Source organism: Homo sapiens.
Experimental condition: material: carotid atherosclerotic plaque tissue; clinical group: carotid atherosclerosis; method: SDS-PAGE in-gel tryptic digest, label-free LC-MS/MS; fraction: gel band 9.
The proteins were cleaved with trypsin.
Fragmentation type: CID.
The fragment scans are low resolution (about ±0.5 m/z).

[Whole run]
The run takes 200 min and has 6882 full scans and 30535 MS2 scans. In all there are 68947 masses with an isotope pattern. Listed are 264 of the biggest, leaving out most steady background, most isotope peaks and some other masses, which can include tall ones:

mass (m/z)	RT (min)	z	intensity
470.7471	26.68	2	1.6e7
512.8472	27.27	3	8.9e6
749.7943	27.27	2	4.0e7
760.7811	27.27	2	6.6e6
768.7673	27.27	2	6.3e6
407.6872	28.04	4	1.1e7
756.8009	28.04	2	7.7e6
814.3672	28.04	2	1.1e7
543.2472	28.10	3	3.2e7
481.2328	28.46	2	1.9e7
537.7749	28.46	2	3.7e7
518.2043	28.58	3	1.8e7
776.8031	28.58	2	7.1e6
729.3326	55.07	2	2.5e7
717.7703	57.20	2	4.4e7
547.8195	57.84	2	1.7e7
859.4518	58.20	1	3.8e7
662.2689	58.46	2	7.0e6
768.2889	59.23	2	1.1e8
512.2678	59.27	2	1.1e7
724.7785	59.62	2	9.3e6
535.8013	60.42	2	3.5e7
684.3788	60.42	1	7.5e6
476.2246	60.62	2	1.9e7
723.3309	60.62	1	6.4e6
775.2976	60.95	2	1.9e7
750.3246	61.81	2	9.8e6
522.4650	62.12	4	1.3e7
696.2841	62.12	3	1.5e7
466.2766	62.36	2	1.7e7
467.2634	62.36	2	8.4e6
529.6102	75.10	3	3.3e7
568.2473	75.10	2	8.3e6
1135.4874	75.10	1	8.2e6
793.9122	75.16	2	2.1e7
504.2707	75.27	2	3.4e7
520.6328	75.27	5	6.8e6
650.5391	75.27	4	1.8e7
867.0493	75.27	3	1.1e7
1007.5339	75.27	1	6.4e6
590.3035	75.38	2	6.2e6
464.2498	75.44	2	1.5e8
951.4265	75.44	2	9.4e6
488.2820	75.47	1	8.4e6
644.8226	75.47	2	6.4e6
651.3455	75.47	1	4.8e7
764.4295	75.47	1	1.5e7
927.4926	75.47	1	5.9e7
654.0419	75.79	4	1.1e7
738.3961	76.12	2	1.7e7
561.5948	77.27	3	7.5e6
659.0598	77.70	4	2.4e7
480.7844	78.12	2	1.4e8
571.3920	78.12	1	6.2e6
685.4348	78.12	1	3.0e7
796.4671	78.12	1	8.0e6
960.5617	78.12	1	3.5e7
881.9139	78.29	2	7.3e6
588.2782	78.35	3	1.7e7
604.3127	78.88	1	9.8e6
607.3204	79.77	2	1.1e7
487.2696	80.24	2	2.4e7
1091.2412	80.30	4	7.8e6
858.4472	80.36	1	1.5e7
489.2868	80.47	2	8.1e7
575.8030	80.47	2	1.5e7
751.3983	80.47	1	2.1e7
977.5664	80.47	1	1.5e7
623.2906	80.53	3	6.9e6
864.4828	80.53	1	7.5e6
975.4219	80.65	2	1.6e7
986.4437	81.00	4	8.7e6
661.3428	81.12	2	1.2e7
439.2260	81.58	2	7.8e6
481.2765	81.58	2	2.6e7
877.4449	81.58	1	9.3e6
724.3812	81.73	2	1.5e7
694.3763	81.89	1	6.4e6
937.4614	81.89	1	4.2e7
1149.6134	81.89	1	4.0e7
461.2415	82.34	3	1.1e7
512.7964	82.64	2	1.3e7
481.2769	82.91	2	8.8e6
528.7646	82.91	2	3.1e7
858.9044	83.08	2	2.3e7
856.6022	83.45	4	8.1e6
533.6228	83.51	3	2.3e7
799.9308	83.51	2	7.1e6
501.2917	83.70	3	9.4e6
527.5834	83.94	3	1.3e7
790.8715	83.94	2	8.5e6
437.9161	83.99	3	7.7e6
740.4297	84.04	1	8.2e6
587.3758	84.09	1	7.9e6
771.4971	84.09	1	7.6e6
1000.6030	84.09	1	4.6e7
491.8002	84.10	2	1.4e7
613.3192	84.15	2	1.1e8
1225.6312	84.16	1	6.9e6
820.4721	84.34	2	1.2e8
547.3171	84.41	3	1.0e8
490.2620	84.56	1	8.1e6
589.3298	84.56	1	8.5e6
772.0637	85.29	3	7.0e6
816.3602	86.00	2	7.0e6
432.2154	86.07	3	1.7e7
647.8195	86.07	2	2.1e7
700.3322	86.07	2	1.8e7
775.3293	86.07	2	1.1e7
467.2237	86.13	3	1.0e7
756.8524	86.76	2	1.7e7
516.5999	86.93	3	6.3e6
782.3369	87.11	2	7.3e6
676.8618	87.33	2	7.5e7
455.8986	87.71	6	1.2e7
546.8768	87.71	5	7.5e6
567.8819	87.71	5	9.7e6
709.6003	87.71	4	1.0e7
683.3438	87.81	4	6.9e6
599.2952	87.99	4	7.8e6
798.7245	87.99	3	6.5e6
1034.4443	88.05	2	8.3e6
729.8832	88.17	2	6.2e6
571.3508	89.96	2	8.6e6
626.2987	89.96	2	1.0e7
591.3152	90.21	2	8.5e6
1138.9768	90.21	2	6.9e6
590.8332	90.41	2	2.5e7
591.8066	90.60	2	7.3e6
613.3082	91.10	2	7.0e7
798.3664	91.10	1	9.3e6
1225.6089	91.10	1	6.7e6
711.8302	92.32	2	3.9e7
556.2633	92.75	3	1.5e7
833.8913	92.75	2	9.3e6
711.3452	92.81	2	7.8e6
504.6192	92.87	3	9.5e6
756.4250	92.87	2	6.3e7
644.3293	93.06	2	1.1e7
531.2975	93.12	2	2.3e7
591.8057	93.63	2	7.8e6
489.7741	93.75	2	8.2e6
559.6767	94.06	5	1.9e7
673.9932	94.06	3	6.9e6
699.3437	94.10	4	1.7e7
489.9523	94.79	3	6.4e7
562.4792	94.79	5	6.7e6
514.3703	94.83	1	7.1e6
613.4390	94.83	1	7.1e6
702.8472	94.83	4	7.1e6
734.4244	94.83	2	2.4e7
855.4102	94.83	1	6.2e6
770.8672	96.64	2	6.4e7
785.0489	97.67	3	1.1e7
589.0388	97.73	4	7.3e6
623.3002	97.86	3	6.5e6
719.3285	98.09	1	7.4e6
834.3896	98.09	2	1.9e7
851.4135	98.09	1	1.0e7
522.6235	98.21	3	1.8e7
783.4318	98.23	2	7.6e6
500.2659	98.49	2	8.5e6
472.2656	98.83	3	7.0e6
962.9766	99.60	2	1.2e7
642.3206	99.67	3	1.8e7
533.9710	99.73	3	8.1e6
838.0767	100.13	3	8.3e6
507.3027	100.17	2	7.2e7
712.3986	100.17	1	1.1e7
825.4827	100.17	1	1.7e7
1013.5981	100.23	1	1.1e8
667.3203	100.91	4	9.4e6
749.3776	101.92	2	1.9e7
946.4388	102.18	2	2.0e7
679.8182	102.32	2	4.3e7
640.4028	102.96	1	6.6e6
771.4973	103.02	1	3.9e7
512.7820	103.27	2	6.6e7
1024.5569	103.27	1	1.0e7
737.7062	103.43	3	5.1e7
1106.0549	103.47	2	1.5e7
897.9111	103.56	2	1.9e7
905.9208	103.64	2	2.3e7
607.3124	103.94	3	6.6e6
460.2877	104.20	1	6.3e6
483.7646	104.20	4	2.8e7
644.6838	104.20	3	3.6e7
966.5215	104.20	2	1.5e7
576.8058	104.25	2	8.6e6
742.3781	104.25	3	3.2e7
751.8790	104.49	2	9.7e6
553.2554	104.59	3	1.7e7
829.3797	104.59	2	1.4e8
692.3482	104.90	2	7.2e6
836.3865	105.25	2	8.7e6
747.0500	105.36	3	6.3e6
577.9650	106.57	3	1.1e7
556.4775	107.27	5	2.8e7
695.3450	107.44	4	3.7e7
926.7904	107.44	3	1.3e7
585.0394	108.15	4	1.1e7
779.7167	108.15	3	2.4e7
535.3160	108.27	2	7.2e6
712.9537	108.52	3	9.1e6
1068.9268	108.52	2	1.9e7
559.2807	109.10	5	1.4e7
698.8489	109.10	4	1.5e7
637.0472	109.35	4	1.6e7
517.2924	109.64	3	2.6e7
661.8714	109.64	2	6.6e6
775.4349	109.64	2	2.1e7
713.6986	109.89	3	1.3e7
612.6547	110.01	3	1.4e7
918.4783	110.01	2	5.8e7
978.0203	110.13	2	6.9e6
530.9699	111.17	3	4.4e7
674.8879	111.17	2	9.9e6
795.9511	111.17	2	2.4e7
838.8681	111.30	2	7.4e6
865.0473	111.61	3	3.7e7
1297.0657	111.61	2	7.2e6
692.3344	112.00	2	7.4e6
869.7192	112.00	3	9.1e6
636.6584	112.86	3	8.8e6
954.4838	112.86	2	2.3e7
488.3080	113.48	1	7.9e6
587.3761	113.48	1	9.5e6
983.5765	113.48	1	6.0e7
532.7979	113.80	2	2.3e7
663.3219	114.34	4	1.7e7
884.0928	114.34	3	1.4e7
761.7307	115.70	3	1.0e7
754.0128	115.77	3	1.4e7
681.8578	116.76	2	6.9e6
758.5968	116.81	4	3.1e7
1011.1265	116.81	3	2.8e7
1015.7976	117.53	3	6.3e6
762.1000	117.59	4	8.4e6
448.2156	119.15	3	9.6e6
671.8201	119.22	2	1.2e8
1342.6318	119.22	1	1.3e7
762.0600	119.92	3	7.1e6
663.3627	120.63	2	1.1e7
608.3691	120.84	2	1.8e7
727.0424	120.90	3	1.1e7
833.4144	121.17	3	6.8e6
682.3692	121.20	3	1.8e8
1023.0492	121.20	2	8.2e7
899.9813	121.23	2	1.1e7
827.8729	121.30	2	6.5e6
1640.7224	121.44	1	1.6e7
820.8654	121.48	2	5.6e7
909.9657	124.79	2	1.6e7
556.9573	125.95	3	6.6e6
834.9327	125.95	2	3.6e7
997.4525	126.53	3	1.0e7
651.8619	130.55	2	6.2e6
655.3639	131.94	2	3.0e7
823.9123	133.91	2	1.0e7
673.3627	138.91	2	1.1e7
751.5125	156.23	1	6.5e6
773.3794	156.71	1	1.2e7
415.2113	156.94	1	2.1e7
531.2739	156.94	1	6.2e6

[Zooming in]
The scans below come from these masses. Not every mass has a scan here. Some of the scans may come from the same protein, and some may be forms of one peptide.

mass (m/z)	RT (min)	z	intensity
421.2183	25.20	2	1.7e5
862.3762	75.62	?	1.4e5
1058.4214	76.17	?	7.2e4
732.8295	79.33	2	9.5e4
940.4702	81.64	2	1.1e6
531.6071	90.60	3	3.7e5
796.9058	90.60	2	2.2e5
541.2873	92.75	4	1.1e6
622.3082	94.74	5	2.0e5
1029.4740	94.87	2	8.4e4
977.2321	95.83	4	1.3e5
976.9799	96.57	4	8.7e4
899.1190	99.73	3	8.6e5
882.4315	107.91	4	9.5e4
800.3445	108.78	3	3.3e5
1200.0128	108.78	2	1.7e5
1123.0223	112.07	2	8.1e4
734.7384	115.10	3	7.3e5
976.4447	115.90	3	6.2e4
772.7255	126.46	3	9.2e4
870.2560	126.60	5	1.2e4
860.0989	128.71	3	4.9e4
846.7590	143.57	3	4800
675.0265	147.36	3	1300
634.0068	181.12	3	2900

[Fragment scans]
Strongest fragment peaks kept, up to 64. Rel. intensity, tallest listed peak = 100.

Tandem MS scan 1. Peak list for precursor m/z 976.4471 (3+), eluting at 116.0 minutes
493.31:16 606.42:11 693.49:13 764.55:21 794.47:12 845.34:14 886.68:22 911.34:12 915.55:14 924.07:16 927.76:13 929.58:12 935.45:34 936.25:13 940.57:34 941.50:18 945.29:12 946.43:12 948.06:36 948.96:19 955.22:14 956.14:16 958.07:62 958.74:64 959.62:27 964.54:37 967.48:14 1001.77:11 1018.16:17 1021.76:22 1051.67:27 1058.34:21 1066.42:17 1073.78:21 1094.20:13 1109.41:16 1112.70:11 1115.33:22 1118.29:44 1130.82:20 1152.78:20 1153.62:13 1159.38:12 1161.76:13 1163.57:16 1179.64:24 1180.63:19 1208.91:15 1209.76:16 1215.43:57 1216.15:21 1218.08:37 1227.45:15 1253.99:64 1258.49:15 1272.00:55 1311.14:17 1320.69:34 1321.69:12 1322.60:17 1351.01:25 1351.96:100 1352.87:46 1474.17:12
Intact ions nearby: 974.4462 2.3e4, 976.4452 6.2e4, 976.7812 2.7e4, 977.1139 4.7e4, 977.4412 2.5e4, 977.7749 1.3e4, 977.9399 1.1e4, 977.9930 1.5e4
Candidate sequences:
1) AAFGQGSGPIMLDEVQC(+71.04)TGTEASLADC(+57.02)K (35%)
Protein: Galectin-3-binding protein (LGALS3BP, Q08380), if the peptide is right
Matched peaks:
y4: 493.31
y5: 606.42
y6: 693.49
y7: 764.55
b10: 886.68
y17++: 956.14
b19-H2O++: 958.74
b19++: 967.48
b20++: 1018.16
y18++: 1021.76
y10: 1051.67
b21-H2O++: 1073.78
b12-H2O: 1112.70
b22++: 1118.29
b12: 1130.82
y11 or b23-H2O++: 1152.78
b23++: 1161.76
b24++: 1218.08
y23++: 1227.45
b25++: 1253.99

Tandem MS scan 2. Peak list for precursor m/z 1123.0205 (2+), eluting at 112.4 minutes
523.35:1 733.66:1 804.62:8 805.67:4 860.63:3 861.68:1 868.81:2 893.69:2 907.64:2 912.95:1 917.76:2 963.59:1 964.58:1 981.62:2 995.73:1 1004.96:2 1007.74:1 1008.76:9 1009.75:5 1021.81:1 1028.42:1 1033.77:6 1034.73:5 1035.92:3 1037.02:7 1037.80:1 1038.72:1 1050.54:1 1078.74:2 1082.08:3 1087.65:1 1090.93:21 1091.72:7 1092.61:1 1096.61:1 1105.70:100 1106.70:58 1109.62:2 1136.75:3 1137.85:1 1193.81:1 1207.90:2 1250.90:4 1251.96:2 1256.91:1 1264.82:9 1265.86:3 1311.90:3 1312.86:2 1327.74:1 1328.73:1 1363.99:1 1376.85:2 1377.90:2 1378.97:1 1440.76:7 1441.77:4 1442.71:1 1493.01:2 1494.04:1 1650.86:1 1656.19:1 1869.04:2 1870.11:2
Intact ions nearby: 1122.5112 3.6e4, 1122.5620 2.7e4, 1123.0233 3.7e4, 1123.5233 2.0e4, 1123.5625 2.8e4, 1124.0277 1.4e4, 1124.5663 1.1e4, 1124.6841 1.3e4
Candidate sequences:
1) TC(+57.02)NVDYDIGATQC(+71.04)NFILAR (30%)
Protein: Adipocyte enhancer-binding protein 1 (AEBP1, Q8IUX7), if the peptide is right
Matched peaks:
y7: 907.64
b10: 1109.62
y9: 1136.75
y9 isotope: 1137.85
y11: 1264.82
y11 isotope: 1265.86
y12: 1377.90
y12 isotope: 1378.97
y13: 1493.01
y13 isotope: 1494.04

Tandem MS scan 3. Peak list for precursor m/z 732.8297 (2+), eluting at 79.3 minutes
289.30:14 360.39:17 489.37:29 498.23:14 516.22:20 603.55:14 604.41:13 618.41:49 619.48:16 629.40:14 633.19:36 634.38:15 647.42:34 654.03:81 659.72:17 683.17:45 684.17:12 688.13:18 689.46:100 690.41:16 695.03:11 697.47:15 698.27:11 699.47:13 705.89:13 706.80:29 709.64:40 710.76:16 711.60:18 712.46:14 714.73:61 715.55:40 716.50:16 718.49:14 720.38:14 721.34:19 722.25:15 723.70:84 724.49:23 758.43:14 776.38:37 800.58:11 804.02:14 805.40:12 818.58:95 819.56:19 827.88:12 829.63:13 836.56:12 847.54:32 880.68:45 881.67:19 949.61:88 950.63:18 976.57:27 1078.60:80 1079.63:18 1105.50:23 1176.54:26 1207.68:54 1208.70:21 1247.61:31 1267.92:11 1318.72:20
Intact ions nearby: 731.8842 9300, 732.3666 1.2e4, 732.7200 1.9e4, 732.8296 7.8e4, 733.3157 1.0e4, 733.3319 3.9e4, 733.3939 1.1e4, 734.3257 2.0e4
Candidate sequences:
1) SAVEEMEAEEAAAK (99%)
Protein: Dickkopf-related protein 3 (DKK3, Q9UBP4)
Matched peaks:
y3: 289.30
y4: 360.39
y5: 489.37
b5: 516.22
y6: 618.41
y6 isotope: 619.48
b6-H2O: 629.40
b6: 647.42
y12++: 654.03
y7: 689.46
y7 isotope: 690.41
p-H2O++: 723.70
b7-H2O: 758.43
b7: 776.38
y8: 818.58
y8 isotope: 819.56
b8: 847.54
y9: 949.61
y9 isotope: 950.63
b9: 976.57
y10: 1078.60
y10 isotope: 1079.63
b10: 1105.50
b11: 1176.54
y11: 1207.68
y11 isotope: 1208.70
b12: 1247.61
b13: 1318.72

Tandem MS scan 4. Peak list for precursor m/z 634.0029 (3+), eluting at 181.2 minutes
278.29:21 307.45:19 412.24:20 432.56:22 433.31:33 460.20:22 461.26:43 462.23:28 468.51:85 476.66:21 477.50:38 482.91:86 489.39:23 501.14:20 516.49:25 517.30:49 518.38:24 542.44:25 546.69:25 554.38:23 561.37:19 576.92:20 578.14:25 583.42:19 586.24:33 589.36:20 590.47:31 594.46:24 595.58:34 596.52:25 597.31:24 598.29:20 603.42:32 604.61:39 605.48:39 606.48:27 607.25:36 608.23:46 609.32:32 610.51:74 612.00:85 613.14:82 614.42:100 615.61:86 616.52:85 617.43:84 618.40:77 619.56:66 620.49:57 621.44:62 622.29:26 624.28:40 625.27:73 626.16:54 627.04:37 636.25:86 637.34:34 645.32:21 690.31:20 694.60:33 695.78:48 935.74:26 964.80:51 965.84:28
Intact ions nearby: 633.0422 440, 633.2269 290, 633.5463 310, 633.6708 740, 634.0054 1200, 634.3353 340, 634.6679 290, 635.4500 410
Candidate sequences: no confident match

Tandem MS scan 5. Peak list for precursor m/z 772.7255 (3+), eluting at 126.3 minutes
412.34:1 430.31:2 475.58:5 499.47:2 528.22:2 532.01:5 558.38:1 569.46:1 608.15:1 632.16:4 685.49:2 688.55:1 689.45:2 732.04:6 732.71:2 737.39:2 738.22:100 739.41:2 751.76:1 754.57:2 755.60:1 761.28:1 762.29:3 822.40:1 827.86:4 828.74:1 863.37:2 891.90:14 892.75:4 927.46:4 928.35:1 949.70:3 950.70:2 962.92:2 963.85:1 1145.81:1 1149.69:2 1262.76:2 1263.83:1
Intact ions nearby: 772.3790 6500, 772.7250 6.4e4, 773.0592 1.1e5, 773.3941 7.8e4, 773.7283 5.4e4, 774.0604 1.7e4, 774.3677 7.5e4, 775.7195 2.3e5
Candidate sequences:
1) GTEAAGAMFLEAIPMSIPPE(+57.02)VK (30%)
2) GTEAAGAMFLEAIPM(+57.02)SIPPEVK (5%)
Protein: Alpha-1-antitrypsin (SERPINA1, P01009), if the peptide is right
Matched peaks (top candidate):
b5: 430.31
b13++: 632.16
y13-H2O++: 732.04
b10: 949.70
b10 isotope: 950.70
b12: 1149.69
b13: 1262.76
b13 isotope: 1263.83

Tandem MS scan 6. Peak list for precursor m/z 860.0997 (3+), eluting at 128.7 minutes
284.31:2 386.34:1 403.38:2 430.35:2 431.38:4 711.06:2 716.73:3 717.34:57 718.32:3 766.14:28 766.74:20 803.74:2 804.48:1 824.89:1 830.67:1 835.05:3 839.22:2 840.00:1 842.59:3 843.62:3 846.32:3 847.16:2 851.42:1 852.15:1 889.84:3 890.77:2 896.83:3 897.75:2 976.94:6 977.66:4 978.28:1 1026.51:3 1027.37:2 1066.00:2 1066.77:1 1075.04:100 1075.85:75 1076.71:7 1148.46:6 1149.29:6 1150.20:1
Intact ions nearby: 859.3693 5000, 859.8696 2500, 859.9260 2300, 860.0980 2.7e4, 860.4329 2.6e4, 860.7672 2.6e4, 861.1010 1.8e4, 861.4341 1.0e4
Candidate sequences:
1) GLLFPVC(+57.02)TPLPVEGELC(+71.04)HDPASR (25%)
Protein: Dickkopf-related protein 3 (DKK3, Q9UBP4), if the peptide is right
Matched peaks:
b3: 284.31
b4: 431.38
y19+++: 716.73
y20+++: 766.14
y16++: 896.83

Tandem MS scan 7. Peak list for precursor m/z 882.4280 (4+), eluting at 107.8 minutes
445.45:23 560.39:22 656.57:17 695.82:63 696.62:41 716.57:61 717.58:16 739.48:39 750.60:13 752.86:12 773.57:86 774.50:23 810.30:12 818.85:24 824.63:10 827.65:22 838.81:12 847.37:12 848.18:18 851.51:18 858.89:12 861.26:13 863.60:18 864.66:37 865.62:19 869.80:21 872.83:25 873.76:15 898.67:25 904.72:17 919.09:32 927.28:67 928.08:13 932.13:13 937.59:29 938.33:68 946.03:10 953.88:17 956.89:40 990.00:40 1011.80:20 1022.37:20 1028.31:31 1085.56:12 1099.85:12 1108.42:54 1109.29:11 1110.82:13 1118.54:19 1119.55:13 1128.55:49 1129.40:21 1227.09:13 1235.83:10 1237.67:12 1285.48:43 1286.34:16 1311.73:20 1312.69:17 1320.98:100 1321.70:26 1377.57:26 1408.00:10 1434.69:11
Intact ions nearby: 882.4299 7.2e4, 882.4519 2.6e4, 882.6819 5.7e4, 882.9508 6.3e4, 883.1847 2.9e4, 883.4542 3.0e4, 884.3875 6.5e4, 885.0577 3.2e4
Candidate sequences: not identified

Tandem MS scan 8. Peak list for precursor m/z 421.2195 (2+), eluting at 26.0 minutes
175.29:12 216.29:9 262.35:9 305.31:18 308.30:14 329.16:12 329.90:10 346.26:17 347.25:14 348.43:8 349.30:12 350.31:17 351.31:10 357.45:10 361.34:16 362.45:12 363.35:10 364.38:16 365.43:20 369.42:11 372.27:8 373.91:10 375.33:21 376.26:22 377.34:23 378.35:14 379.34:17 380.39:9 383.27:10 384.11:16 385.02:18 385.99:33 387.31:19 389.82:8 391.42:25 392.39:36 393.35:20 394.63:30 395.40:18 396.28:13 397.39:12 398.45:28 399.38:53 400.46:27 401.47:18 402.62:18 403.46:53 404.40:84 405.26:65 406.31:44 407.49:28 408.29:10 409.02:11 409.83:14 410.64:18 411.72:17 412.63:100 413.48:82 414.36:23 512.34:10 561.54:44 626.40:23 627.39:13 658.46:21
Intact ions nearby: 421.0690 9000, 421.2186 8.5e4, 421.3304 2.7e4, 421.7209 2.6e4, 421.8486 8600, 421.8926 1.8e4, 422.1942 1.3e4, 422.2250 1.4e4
Candidate sequences: none found

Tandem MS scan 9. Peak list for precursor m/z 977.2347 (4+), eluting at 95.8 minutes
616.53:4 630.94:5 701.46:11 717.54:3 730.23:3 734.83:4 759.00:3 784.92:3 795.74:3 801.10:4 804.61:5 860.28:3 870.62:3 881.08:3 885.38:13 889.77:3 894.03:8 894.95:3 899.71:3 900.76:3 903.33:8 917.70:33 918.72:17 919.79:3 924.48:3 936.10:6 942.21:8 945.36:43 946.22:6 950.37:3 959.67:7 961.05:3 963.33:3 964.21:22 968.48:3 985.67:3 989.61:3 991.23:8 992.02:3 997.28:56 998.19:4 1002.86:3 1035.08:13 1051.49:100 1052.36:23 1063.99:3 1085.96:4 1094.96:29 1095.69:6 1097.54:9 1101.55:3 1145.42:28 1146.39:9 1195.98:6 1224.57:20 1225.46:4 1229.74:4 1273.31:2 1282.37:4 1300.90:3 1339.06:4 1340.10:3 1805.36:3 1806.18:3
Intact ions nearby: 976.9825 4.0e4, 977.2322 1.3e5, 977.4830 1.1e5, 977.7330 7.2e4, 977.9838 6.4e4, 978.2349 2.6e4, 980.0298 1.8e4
Candidate sequences:
1) KTAESVTSLPSQNNGTTSPDPFESQ(+0.98)PLTVASSKPSSAR as its M+1 isotope (85%)
Protein: Epsin-2 (EPN2, O95208)
Matched peaks:
b6: 616.53
y20+++: 701.46
b7: 717.54
b8: 804.61
b9: 917.70
b9 isotope: 918.72
y18++: 945.36
y10: 989.61
y29+++: 997.28
y20++: 1051.49
y21++: 1094.96
y32+++: 1097.54
b11: 1101.55
y22++: 1145.42
y24++: 1224.57
y13: 1300.90

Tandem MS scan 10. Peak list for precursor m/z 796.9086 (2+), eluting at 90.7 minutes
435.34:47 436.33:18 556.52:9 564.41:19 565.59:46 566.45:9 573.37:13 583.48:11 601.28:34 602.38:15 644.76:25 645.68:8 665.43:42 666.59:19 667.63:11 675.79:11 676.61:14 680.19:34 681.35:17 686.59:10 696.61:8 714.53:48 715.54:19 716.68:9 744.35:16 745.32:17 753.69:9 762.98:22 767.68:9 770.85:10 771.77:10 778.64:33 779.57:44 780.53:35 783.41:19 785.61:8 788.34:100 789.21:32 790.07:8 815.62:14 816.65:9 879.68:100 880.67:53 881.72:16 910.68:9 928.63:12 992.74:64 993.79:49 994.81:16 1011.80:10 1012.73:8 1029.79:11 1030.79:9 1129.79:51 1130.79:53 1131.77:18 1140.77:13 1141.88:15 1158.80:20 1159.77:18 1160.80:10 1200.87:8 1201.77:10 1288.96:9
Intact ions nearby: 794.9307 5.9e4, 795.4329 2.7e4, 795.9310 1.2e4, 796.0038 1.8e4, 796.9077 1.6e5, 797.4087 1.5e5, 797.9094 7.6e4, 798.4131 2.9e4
Candidate sequences:
1) SFASAHLTLTEPYR (99%)
Protein: Adipocyte enhancer-binding protein 1 (AEBP1, Q8IUX7)
Matched peaks:
y3: 435.34
y4: 564.41
y9++: 565.59
a6: 573.37
b6-H2O: 583.48
b6 or y10++: 601.28
y11++: 644.76
y5: 665.43
y5 isotope: 666.59
y12++: 680.19
b7-H2O: 696.61
b7: 714.53
b7 isotope: 715.54
y13++: 753.69
y6: 778.64
p-H2O++: 788.34
b8: 815.62
b8 isotope: 816.65
y7: 879.68
y7 isotope: 880.67
b9-H2O: 910.68
b9: 928.63
y8: 992.74
y8 isotope: 993.79
b10-H2O: 1011.80
b10: 1029.79
b10 isotope: 1030.79
y9: 1129.79
b11-H2O: 1140.77
b11: 1158.80
b11 isotope: 1159.77
y10: 1200.87

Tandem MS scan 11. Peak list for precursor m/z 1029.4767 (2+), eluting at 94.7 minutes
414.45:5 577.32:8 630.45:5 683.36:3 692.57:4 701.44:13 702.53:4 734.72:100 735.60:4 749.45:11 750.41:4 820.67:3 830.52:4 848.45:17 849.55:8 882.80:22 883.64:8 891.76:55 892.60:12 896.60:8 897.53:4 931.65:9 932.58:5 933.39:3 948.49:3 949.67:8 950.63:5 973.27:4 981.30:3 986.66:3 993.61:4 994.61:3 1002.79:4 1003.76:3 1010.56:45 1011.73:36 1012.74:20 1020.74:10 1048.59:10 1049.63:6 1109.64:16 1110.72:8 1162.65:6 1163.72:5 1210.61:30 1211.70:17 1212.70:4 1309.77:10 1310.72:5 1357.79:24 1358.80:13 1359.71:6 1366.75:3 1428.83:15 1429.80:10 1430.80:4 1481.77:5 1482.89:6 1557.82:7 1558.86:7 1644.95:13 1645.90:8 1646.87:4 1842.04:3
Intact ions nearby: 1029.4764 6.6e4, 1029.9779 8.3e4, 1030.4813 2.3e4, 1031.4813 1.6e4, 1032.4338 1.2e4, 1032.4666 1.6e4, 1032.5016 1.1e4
Candidate sequences:
1) LYHSEAFTVNFGDTEEAK (99%)
Protein: Alpha-1-antitrypsin (SERPINA1, P01009)
Matched peaks:
b3: 414.45
y5: 577.32
b5: 630.45
b6-H2O: 683.36
y6: 692.57
b6: 701.44
b6 isotope: 702.53
y7: 749.45
y7 isotope: 750.41
b7-H2O: 830.52
b7: 848.45
b7 isotope: 849.55
y16-H2O++: 882.80
y16++: 891.76
y8: 896.60
y8 isotope: 897.53
b8-H2O: 931.65
b8-H2O isotope: 932.58
b8: 949.67
b8 isotope: 950.63
y17++: 973.27
y9-NH3: 993.61
y9: 1010.56
y9 isotope: 1011.73
p-H2O++: 1020.74
b9: 1048.59
b9 isotope: 1049.63
y10: 1109.64
y10 isotope: 1110.72
b10: 1162.65
y11: 1210.61
y11 isotope: 1211.70
b11: 1309.77
b11 isotope: 1310.72
y12: 1357.79
y12 isotope: 1358.80
b12: 1366.75
y13: 1428.83
y13 isotope: 1429.80
b13: 1481.77
y14: 1557.82
y14 isotope: 1558.86
y15: 1644.95
y15 isotope: 1645.90

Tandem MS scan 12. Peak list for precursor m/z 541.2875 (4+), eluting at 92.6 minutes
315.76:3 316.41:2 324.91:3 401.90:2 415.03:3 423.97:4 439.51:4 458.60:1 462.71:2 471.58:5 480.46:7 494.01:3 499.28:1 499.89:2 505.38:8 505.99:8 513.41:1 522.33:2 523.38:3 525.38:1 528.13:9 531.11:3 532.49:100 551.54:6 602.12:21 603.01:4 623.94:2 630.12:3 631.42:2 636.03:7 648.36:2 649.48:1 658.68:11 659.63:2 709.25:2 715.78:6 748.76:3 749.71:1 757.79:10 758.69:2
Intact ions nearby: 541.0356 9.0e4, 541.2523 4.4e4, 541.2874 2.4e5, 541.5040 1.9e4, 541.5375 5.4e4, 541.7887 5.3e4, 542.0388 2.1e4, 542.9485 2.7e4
Candidate sequences:
1) AVFSILNTGGFLGTFADYIR (90%)
Protein: Mas-related G-protein coupled receptor member F (MRGPRF, Q96AM1)
Matched peaks:
y9++: 528.13
y10++ or b12-H2O++: 602.12
y12++: 658.68
y14-H2O++ or y14-NH3++: 757.79

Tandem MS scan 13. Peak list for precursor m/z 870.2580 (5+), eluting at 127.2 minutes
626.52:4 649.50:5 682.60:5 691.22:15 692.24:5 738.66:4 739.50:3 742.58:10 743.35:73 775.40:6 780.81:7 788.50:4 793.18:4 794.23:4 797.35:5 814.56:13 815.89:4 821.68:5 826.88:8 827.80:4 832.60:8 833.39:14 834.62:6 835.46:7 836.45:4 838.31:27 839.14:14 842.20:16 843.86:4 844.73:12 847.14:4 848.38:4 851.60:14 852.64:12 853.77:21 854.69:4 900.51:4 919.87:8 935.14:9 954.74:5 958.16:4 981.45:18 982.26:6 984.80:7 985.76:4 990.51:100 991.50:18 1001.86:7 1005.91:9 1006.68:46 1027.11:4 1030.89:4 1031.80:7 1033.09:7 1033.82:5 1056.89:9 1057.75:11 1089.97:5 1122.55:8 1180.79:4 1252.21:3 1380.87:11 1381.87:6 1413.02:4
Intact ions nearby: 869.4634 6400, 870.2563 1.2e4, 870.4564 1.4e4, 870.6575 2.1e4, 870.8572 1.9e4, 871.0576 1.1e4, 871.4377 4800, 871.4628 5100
Candidate sequences: unassigned

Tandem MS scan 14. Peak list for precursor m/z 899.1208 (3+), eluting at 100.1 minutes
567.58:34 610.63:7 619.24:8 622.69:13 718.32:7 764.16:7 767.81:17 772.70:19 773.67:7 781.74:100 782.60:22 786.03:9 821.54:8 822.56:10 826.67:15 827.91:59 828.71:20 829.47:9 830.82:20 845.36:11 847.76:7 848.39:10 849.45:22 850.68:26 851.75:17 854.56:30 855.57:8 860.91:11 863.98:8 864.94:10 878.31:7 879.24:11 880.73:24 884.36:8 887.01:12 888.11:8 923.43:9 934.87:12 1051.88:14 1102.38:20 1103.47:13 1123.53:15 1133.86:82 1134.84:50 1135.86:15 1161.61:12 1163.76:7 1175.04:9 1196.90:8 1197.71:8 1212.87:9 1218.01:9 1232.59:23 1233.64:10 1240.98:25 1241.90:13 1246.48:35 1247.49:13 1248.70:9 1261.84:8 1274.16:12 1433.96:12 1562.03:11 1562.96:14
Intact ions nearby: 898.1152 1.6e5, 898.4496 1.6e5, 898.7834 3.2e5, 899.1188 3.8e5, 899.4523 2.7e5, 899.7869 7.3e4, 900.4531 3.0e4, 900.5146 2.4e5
Candidate sequences:
1) KYGGPPPDSVYSGQ(+0.98)QPSVGTEIFVGK (45%)
2) KYGGPPPDSVYSGQQ(+0.98)PSVGTEIFVGK (25%)
3) KYGGPPPDSVYSGQQPSVGTEIFVGK as its M+1 isotope (10%)
Protein: Heterogeneous nuclear ribonucleoprotein Q (SYNCRIP, O60506)
Matched peaks (top candidate):
y11++: 567.58
b14++: 718.32
b15++: 781.74
b16-H2O++: 821.54
b16++: 830.82
y8: 850.68
y8 isotope: 851.75
y11: 1133.86
y11 isotope: 1134.84
b11: 1161.61
b24++: 1246.48
y12: 1261.84
b15: 1562.96

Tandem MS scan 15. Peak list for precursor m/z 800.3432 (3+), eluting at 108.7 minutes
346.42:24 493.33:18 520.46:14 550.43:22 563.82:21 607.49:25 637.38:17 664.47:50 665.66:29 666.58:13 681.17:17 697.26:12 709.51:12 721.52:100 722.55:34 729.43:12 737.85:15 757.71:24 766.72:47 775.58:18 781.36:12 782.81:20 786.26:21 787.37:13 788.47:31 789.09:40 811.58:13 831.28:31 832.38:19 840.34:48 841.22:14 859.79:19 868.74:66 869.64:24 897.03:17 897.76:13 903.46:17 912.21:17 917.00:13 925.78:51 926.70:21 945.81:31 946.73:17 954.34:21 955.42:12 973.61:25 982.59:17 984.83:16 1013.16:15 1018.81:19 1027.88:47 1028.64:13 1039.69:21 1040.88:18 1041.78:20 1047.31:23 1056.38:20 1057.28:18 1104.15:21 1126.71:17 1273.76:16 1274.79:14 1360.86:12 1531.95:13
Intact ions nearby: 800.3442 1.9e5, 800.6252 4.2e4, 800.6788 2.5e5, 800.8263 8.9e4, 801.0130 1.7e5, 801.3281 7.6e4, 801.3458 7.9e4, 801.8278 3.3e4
Candidate sequences:
1) GGGFGGGSSFGGGSGFSGGGFGGGGFGGGR (99%)
Protein: Keratin, type II cytoskeletal 2 epidermal (KRT2, P35908) (or a close relative), a common contaminant
Matched peaks:
y4: 346.42
y5: 493.33
y13++: 520.46
y6: 550.43
b15++ or y14++: 563.82
y7: 607.49
b16++ or y15++: 637.38
y8 or b9: 664.47
b17++: 681.17
y17++ or b18++: 709.51
y9: 721.52
y9 isotope: 722.55
b20-H2O++ or y19-H2O++: 757.71
y19++ or b20++: 766.72
b10: 811.58
b21-H2O++: 831.28
b21++: 840.34
b22-H2O++ or y21-H2O++: 859.79
b23++: 897.03
y22++: 912.21
b24++: 925.78
b25++: 954.34
b13 or y12: 982.59
b26-H2O++: 1018.81
b26++: 1027.88
y13: 1039.69
b27-H2O++: 1047.31
b27++: 1056.38
b29-H2O++: 1104.15
y14: 1126.71
y15 or b16: 1273.76
b17: 1360.86
y19 or b20: 1531.95

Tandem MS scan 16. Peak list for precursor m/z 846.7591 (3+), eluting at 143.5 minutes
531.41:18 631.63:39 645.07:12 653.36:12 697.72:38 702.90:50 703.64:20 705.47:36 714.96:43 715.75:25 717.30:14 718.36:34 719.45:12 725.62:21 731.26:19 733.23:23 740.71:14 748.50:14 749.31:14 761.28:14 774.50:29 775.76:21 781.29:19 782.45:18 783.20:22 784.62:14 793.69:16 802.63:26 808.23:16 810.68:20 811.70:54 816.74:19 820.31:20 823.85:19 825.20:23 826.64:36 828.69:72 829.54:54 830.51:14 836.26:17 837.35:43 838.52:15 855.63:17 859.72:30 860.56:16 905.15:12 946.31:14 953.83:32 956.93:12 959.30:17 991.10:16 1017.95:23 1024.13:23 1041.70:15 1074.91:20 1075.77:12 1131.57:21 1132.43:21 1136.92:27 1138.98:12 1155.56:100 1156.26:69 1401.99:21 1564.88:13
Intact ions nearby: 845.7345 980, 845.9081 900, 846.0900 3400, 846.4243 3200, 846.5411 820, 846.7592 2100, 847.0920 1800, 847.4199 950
Candidate sequences:
1) LGVLYWKLDADKYENDPELEK (85%)
Protein: Acireductone dioxygenase (ADI1, Q9BV57)
Matched peaks:
b13-H2O++ or y13-H2O++: 774.50
b15++: 905.15

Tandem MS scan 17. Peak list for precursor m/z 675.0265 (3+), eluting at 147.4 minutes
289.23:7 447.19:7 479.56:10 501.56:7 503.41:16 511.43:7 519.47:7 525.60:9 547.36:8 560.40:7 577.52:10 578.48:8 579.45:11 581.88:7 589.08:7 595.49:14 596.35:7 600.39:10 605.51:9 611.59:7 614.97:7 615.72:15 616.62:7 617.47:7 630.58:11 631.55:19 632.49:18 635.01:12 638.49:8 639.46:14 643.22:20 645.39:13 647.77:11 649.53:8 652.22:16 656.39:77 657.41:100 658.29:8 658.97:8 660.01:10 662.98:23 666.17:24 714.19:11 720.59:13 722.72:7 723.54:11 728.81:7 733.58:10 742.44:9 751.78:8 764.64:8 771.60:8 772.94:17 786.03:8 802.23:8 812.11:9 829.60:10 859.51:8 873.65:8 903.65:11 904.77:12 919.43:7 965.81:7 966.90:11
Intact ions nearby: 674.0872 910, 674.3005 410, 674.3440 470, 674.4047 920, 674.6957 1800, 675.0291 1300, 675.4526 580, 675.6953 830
Candidate sequences:
1) FSMLVAAIQSAGLTETLNR as its M+1 isotope (75%)
2) FSMLVAAIQ(+0.98)SAGLTETLNR (10%)
Protein: Transforming growth factor-beta-induced protein ig-h3 (TGFBI, Q15582)
Matched peaks (top candidate):
y2: 289.23
y4: 503.41
b12++: 589.08
y11++: 595.49
b6-H2O: 631.55
b13++: 645.39
b6: 649.53
y12++: 652.22
b7: 720.59
y6: 733.58
y8: 903.65

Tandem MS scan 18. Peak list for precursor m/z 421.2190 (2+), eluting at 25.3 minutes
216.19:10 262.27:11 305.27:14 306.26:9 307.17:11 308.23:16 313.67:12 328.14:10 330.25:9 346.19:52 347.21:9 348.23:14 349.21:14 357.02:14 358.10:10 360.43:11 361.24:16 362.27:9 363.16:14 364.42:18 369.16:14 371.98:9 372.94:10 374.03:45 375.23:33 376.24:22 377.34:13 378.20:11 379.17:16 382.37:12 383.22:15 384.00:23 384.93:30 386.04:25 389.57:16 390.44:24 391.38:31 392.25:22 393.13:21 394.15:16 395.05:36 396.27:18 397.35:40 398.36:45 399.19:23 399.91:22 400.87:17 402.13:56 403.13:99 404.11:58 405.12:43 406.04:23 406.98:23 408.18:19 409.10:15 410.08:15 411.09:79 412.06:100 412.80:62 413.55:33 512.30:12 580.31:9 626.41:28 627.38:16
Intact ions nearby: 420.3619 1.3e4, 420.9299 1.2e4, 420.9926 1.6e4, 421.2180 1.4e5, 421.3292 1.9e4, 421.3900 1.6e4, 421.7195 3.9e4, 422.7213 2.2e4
Candidate sequences: no peptide assigned

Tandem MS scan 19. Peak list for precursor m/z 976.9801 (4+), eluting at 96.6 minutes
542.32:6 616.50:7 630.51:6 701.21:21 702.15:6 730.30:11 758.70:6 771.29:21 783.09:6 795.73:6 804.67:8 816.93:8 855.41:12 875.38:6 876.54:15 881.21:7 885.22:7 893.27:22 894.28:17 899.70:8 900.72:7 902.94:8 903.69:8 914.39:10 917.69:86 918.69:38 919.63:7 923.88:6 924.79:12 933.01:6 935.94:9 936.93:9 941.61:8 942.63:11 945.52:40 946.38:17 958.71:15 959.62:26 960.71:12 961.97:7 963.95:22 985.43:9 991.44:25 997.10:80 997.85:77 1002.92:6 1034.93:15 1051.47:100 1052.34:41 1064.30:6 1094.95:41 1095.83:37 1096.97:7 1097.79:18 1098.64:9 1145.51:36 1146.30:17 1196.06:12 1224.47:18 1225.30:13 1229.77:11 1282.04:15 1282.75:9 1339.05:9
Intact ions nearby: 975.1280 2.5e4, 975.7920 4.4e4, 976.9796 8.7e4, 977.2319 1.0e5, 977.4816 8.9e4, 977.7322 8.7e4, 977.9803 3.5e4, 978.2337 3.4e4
Candidate sequences: no confident match

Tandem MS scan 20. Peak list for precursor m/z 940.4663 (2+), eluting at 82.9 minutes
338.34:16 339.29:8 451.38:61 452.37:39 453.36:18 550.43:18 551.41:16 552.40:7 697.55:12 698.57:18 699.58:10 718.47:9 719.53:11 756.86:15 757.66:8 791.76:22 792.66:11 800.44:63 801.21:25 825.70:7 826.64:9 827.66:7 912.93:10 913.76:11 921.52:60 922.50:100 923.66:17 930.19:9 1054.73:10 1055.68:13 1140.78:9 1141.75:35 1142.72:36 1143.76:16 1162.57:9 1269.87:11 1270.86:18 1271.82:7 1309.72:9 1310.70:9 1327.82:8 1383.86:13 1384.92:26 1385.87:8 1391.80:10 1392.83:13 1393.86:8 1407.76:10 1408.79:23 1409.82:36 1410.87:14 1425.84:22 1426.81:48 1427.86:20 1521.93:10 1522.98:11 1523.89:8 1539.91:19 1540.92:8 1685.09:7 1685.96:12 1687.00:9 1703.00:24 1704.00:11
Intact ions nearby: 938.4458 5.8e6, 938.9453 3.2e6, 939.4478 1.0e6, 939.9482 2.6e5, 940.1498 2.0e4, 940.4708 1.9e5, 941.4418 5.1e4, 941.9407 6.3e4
Candidate sequences:
1) GAFISNFSMTVDGKTFR as its M+2 isotope (45%)
Protein: Inter-alpha-trypsin inhibitor heavy chain H2 (ITIH2, P19823), if the peptide is right
Matched peaks:
b7-H2O: 719.53
y9: 1054.73
y10: 1141.75
b12 or y11-H2O: 1270.86
b13-H2O: 1309.72
b13: 1327.82
b15-NH3: 1539.91
b15-NH3 isotope: 1540.92
b16-H2O: 1685.96

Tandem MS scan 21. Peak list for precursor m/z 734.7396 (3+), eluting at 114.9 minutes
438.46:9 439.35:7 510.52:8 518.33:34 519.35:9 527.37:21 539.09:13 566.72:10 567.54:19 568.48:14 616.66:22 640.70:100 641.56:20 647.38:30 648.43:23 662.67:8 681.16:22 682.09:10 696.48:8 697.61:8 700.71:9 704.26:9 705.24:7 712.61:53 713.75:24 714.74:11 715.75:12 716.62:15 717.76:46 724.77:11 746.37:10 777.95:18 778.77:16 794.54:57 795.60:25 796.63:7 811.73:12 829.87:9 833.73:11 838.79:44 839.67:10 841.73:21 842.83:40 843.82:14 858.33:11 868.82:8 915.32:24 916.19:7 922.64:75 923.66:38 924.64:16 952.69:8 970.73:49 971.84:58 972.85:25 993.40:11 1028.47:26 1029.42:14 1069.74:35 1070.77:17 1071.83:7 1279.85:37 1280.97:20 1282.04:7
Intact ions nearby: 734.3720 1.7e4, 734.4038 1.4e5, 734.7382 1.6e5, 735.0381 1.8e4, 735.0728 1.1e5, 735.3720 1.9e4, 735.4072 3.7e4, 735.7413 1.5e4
Candidate sequences:
1) (+57.02)-VELQSKVDLLNQEIEFLK (55%)
2) VE(+57.02)LQSKVDLLNQEIEFLK (10%)
Protein: Keratin, type II cytoskeletal 2 epidermal (KRT2, P35908) (or a close relative), a common contaminant, if the peptide is right
Matched peaks (top candidate):
b4: 527.37
y9++: 567.54
y14++: 838.79
b7: 841.73
b16++: 971.84
b9: 1069.74
b9 isotope: 1070.77

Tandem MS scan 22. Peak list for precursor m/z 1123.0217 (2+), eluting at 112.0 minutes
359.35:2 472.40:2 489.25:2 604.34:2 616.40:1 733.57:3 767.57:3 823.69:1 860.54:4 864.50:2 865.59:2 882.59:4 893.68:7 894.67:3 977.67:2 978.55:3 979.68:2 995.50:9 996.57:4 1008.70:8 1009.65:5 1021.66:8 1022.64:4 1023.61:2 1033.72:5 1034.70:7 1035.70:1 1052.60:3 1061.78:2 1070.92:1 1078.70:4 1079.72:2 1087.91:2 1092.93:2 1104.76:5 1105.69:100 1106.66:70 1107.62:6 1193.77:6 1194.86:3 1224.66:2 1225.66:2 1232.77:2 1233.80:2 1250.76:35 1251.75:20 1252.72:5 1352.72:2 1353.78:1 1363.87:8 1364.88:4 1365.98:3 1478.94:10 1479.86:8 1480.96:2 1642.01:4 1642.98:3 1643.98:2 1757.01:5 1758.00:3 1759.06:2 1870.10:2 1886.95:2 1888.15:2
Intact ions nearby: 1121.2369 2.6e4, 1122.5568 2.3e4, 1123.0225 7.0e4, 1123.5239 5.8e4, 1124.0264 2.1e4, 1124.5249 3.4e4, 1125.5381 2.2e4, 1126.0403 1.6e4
Candidate sequences:
1) TC(+71.04)NVDYDIGATQC(+57.02)NFILAR (70%)
Protein: Adipocyte enhancer-binding protein 1 (AEBP1, Q8IUX7), if the peptide is right
Matched peaks:
y3: 359.35
b4: 489.25
y6: 733.57
b6: 767.57
b7-H2O: 864.50
b7-NH3: 865.59
b7: 882.59
y7: 893.68
y7 isotope: 894.67
b8-NH3: 978.55
b8-NH3 isotope: 979.68
b8: 995.50
b8 isotope: 996.57
y8: 1021.66
y8 isotope: 1022.64
b9-H2O: 1034.70
b9: 1052.60
y9-H2O: 1104.76
b10-H2O or y9-NH3: 1105.69
y10: 1193.77
y10 isotope: 1194.86
b11: 1224.66
b11 isotope: 1225.66
y11-H2O: 1232.77
y11: 1250.76
y11 isotope: 1251.75
b12: 1352.72
b12 isotope: 1353.78
y12: 1363.87
y12 isotope: 1364.88
y13: 1478.94
y13 isotope: 1479.86
y14: 1642.01
y14 isotope: 1642.98
y15: 1757.01
y15 isotope: 1758.00
b16: 1886.95

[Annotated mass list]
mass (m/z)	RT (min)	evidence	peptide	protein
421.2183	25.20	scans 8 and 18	unknown	-
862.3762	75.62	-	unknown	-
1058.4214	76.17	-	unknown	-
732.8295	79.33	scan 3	SAVEEMEAEEAAAK	DKK3
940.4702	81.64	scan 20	GAFISNFSMTVDGKTFR as its M+2 isotope (only a guess)	ITIH2, if the peptide is right
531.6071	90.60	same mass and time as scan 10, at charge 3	SFASAHLTLTEPYR	AEBP1
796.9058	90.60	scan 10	SFASAHLTLTEPYR	AEBP1
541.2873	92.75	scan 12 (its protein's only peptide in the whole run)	AVFSILNTGGFLGTFADYIR	MRGPRF (rests on one peptide)
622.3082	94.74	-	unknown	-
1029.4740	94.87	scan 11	LYHSEAFTVNFGDTEEAK	SERPINA1
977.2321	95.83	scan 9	KTAESVTSLPSQNNGTTSPDPFESQ(+0.98)PLTVASSKPSSAR as its M+1 isotope	EPN2
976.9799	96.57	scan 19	unknown	-
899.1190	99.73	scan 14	KYGGPPPDSVYSGQ(+0.98)QPSVGTEIFVGK (modification uncertain)	SYNCRIP
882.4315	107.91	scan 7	unknown	-
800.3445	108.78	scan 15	GGGFGGGSSFGGGSGFSGGGFGGGGFGGGR	KRT2 (or a close relative), a contaminant
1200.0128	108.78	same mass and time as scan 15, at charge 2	GGGFGGGSSFGGGSGFSGGGFGGGGFGGGR	KRT2 (or a close relative), a contaminant
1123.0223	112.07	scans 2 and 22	TC(+71.04)NVDYDIGATQC(+57.02)NFILAR (uncertain)	AEBP1, if the peptide is right
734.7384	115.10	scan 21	(+57.02)-VELQSKVDLLNQEIEFLK (uncertain)	KRT2 (or a close relative), a contaminant, if the peptide is right
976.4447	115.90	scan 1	AAFGQGSGPIMLDEVQC(+71.04)TGTEASLADC(+57.02)K (only a guess)	LGALS3BP, if the peptide is right
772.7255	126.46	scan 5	GTEAAGAMFLEAIPMSIPPE(+57.02)VK (only a guess)	SERPINA1, if the peptide is right
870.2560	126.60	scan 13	unknown	-
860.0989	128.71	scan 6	GLLFPVC(+57.02)TPLPVEGELC(+71.04)HDPASR (only a guess)	DKK3, if the peptide is right
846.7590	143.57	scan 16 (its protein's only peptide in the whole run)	LGVLYWKLDADKYENDPELEK	ADI1 (rests on one peptide)
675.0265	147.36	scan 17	FSMLVAAIQSAGLTETLNR as its M+1 isotope (uncertain)	TGFBI
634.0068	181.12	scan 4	unknown	-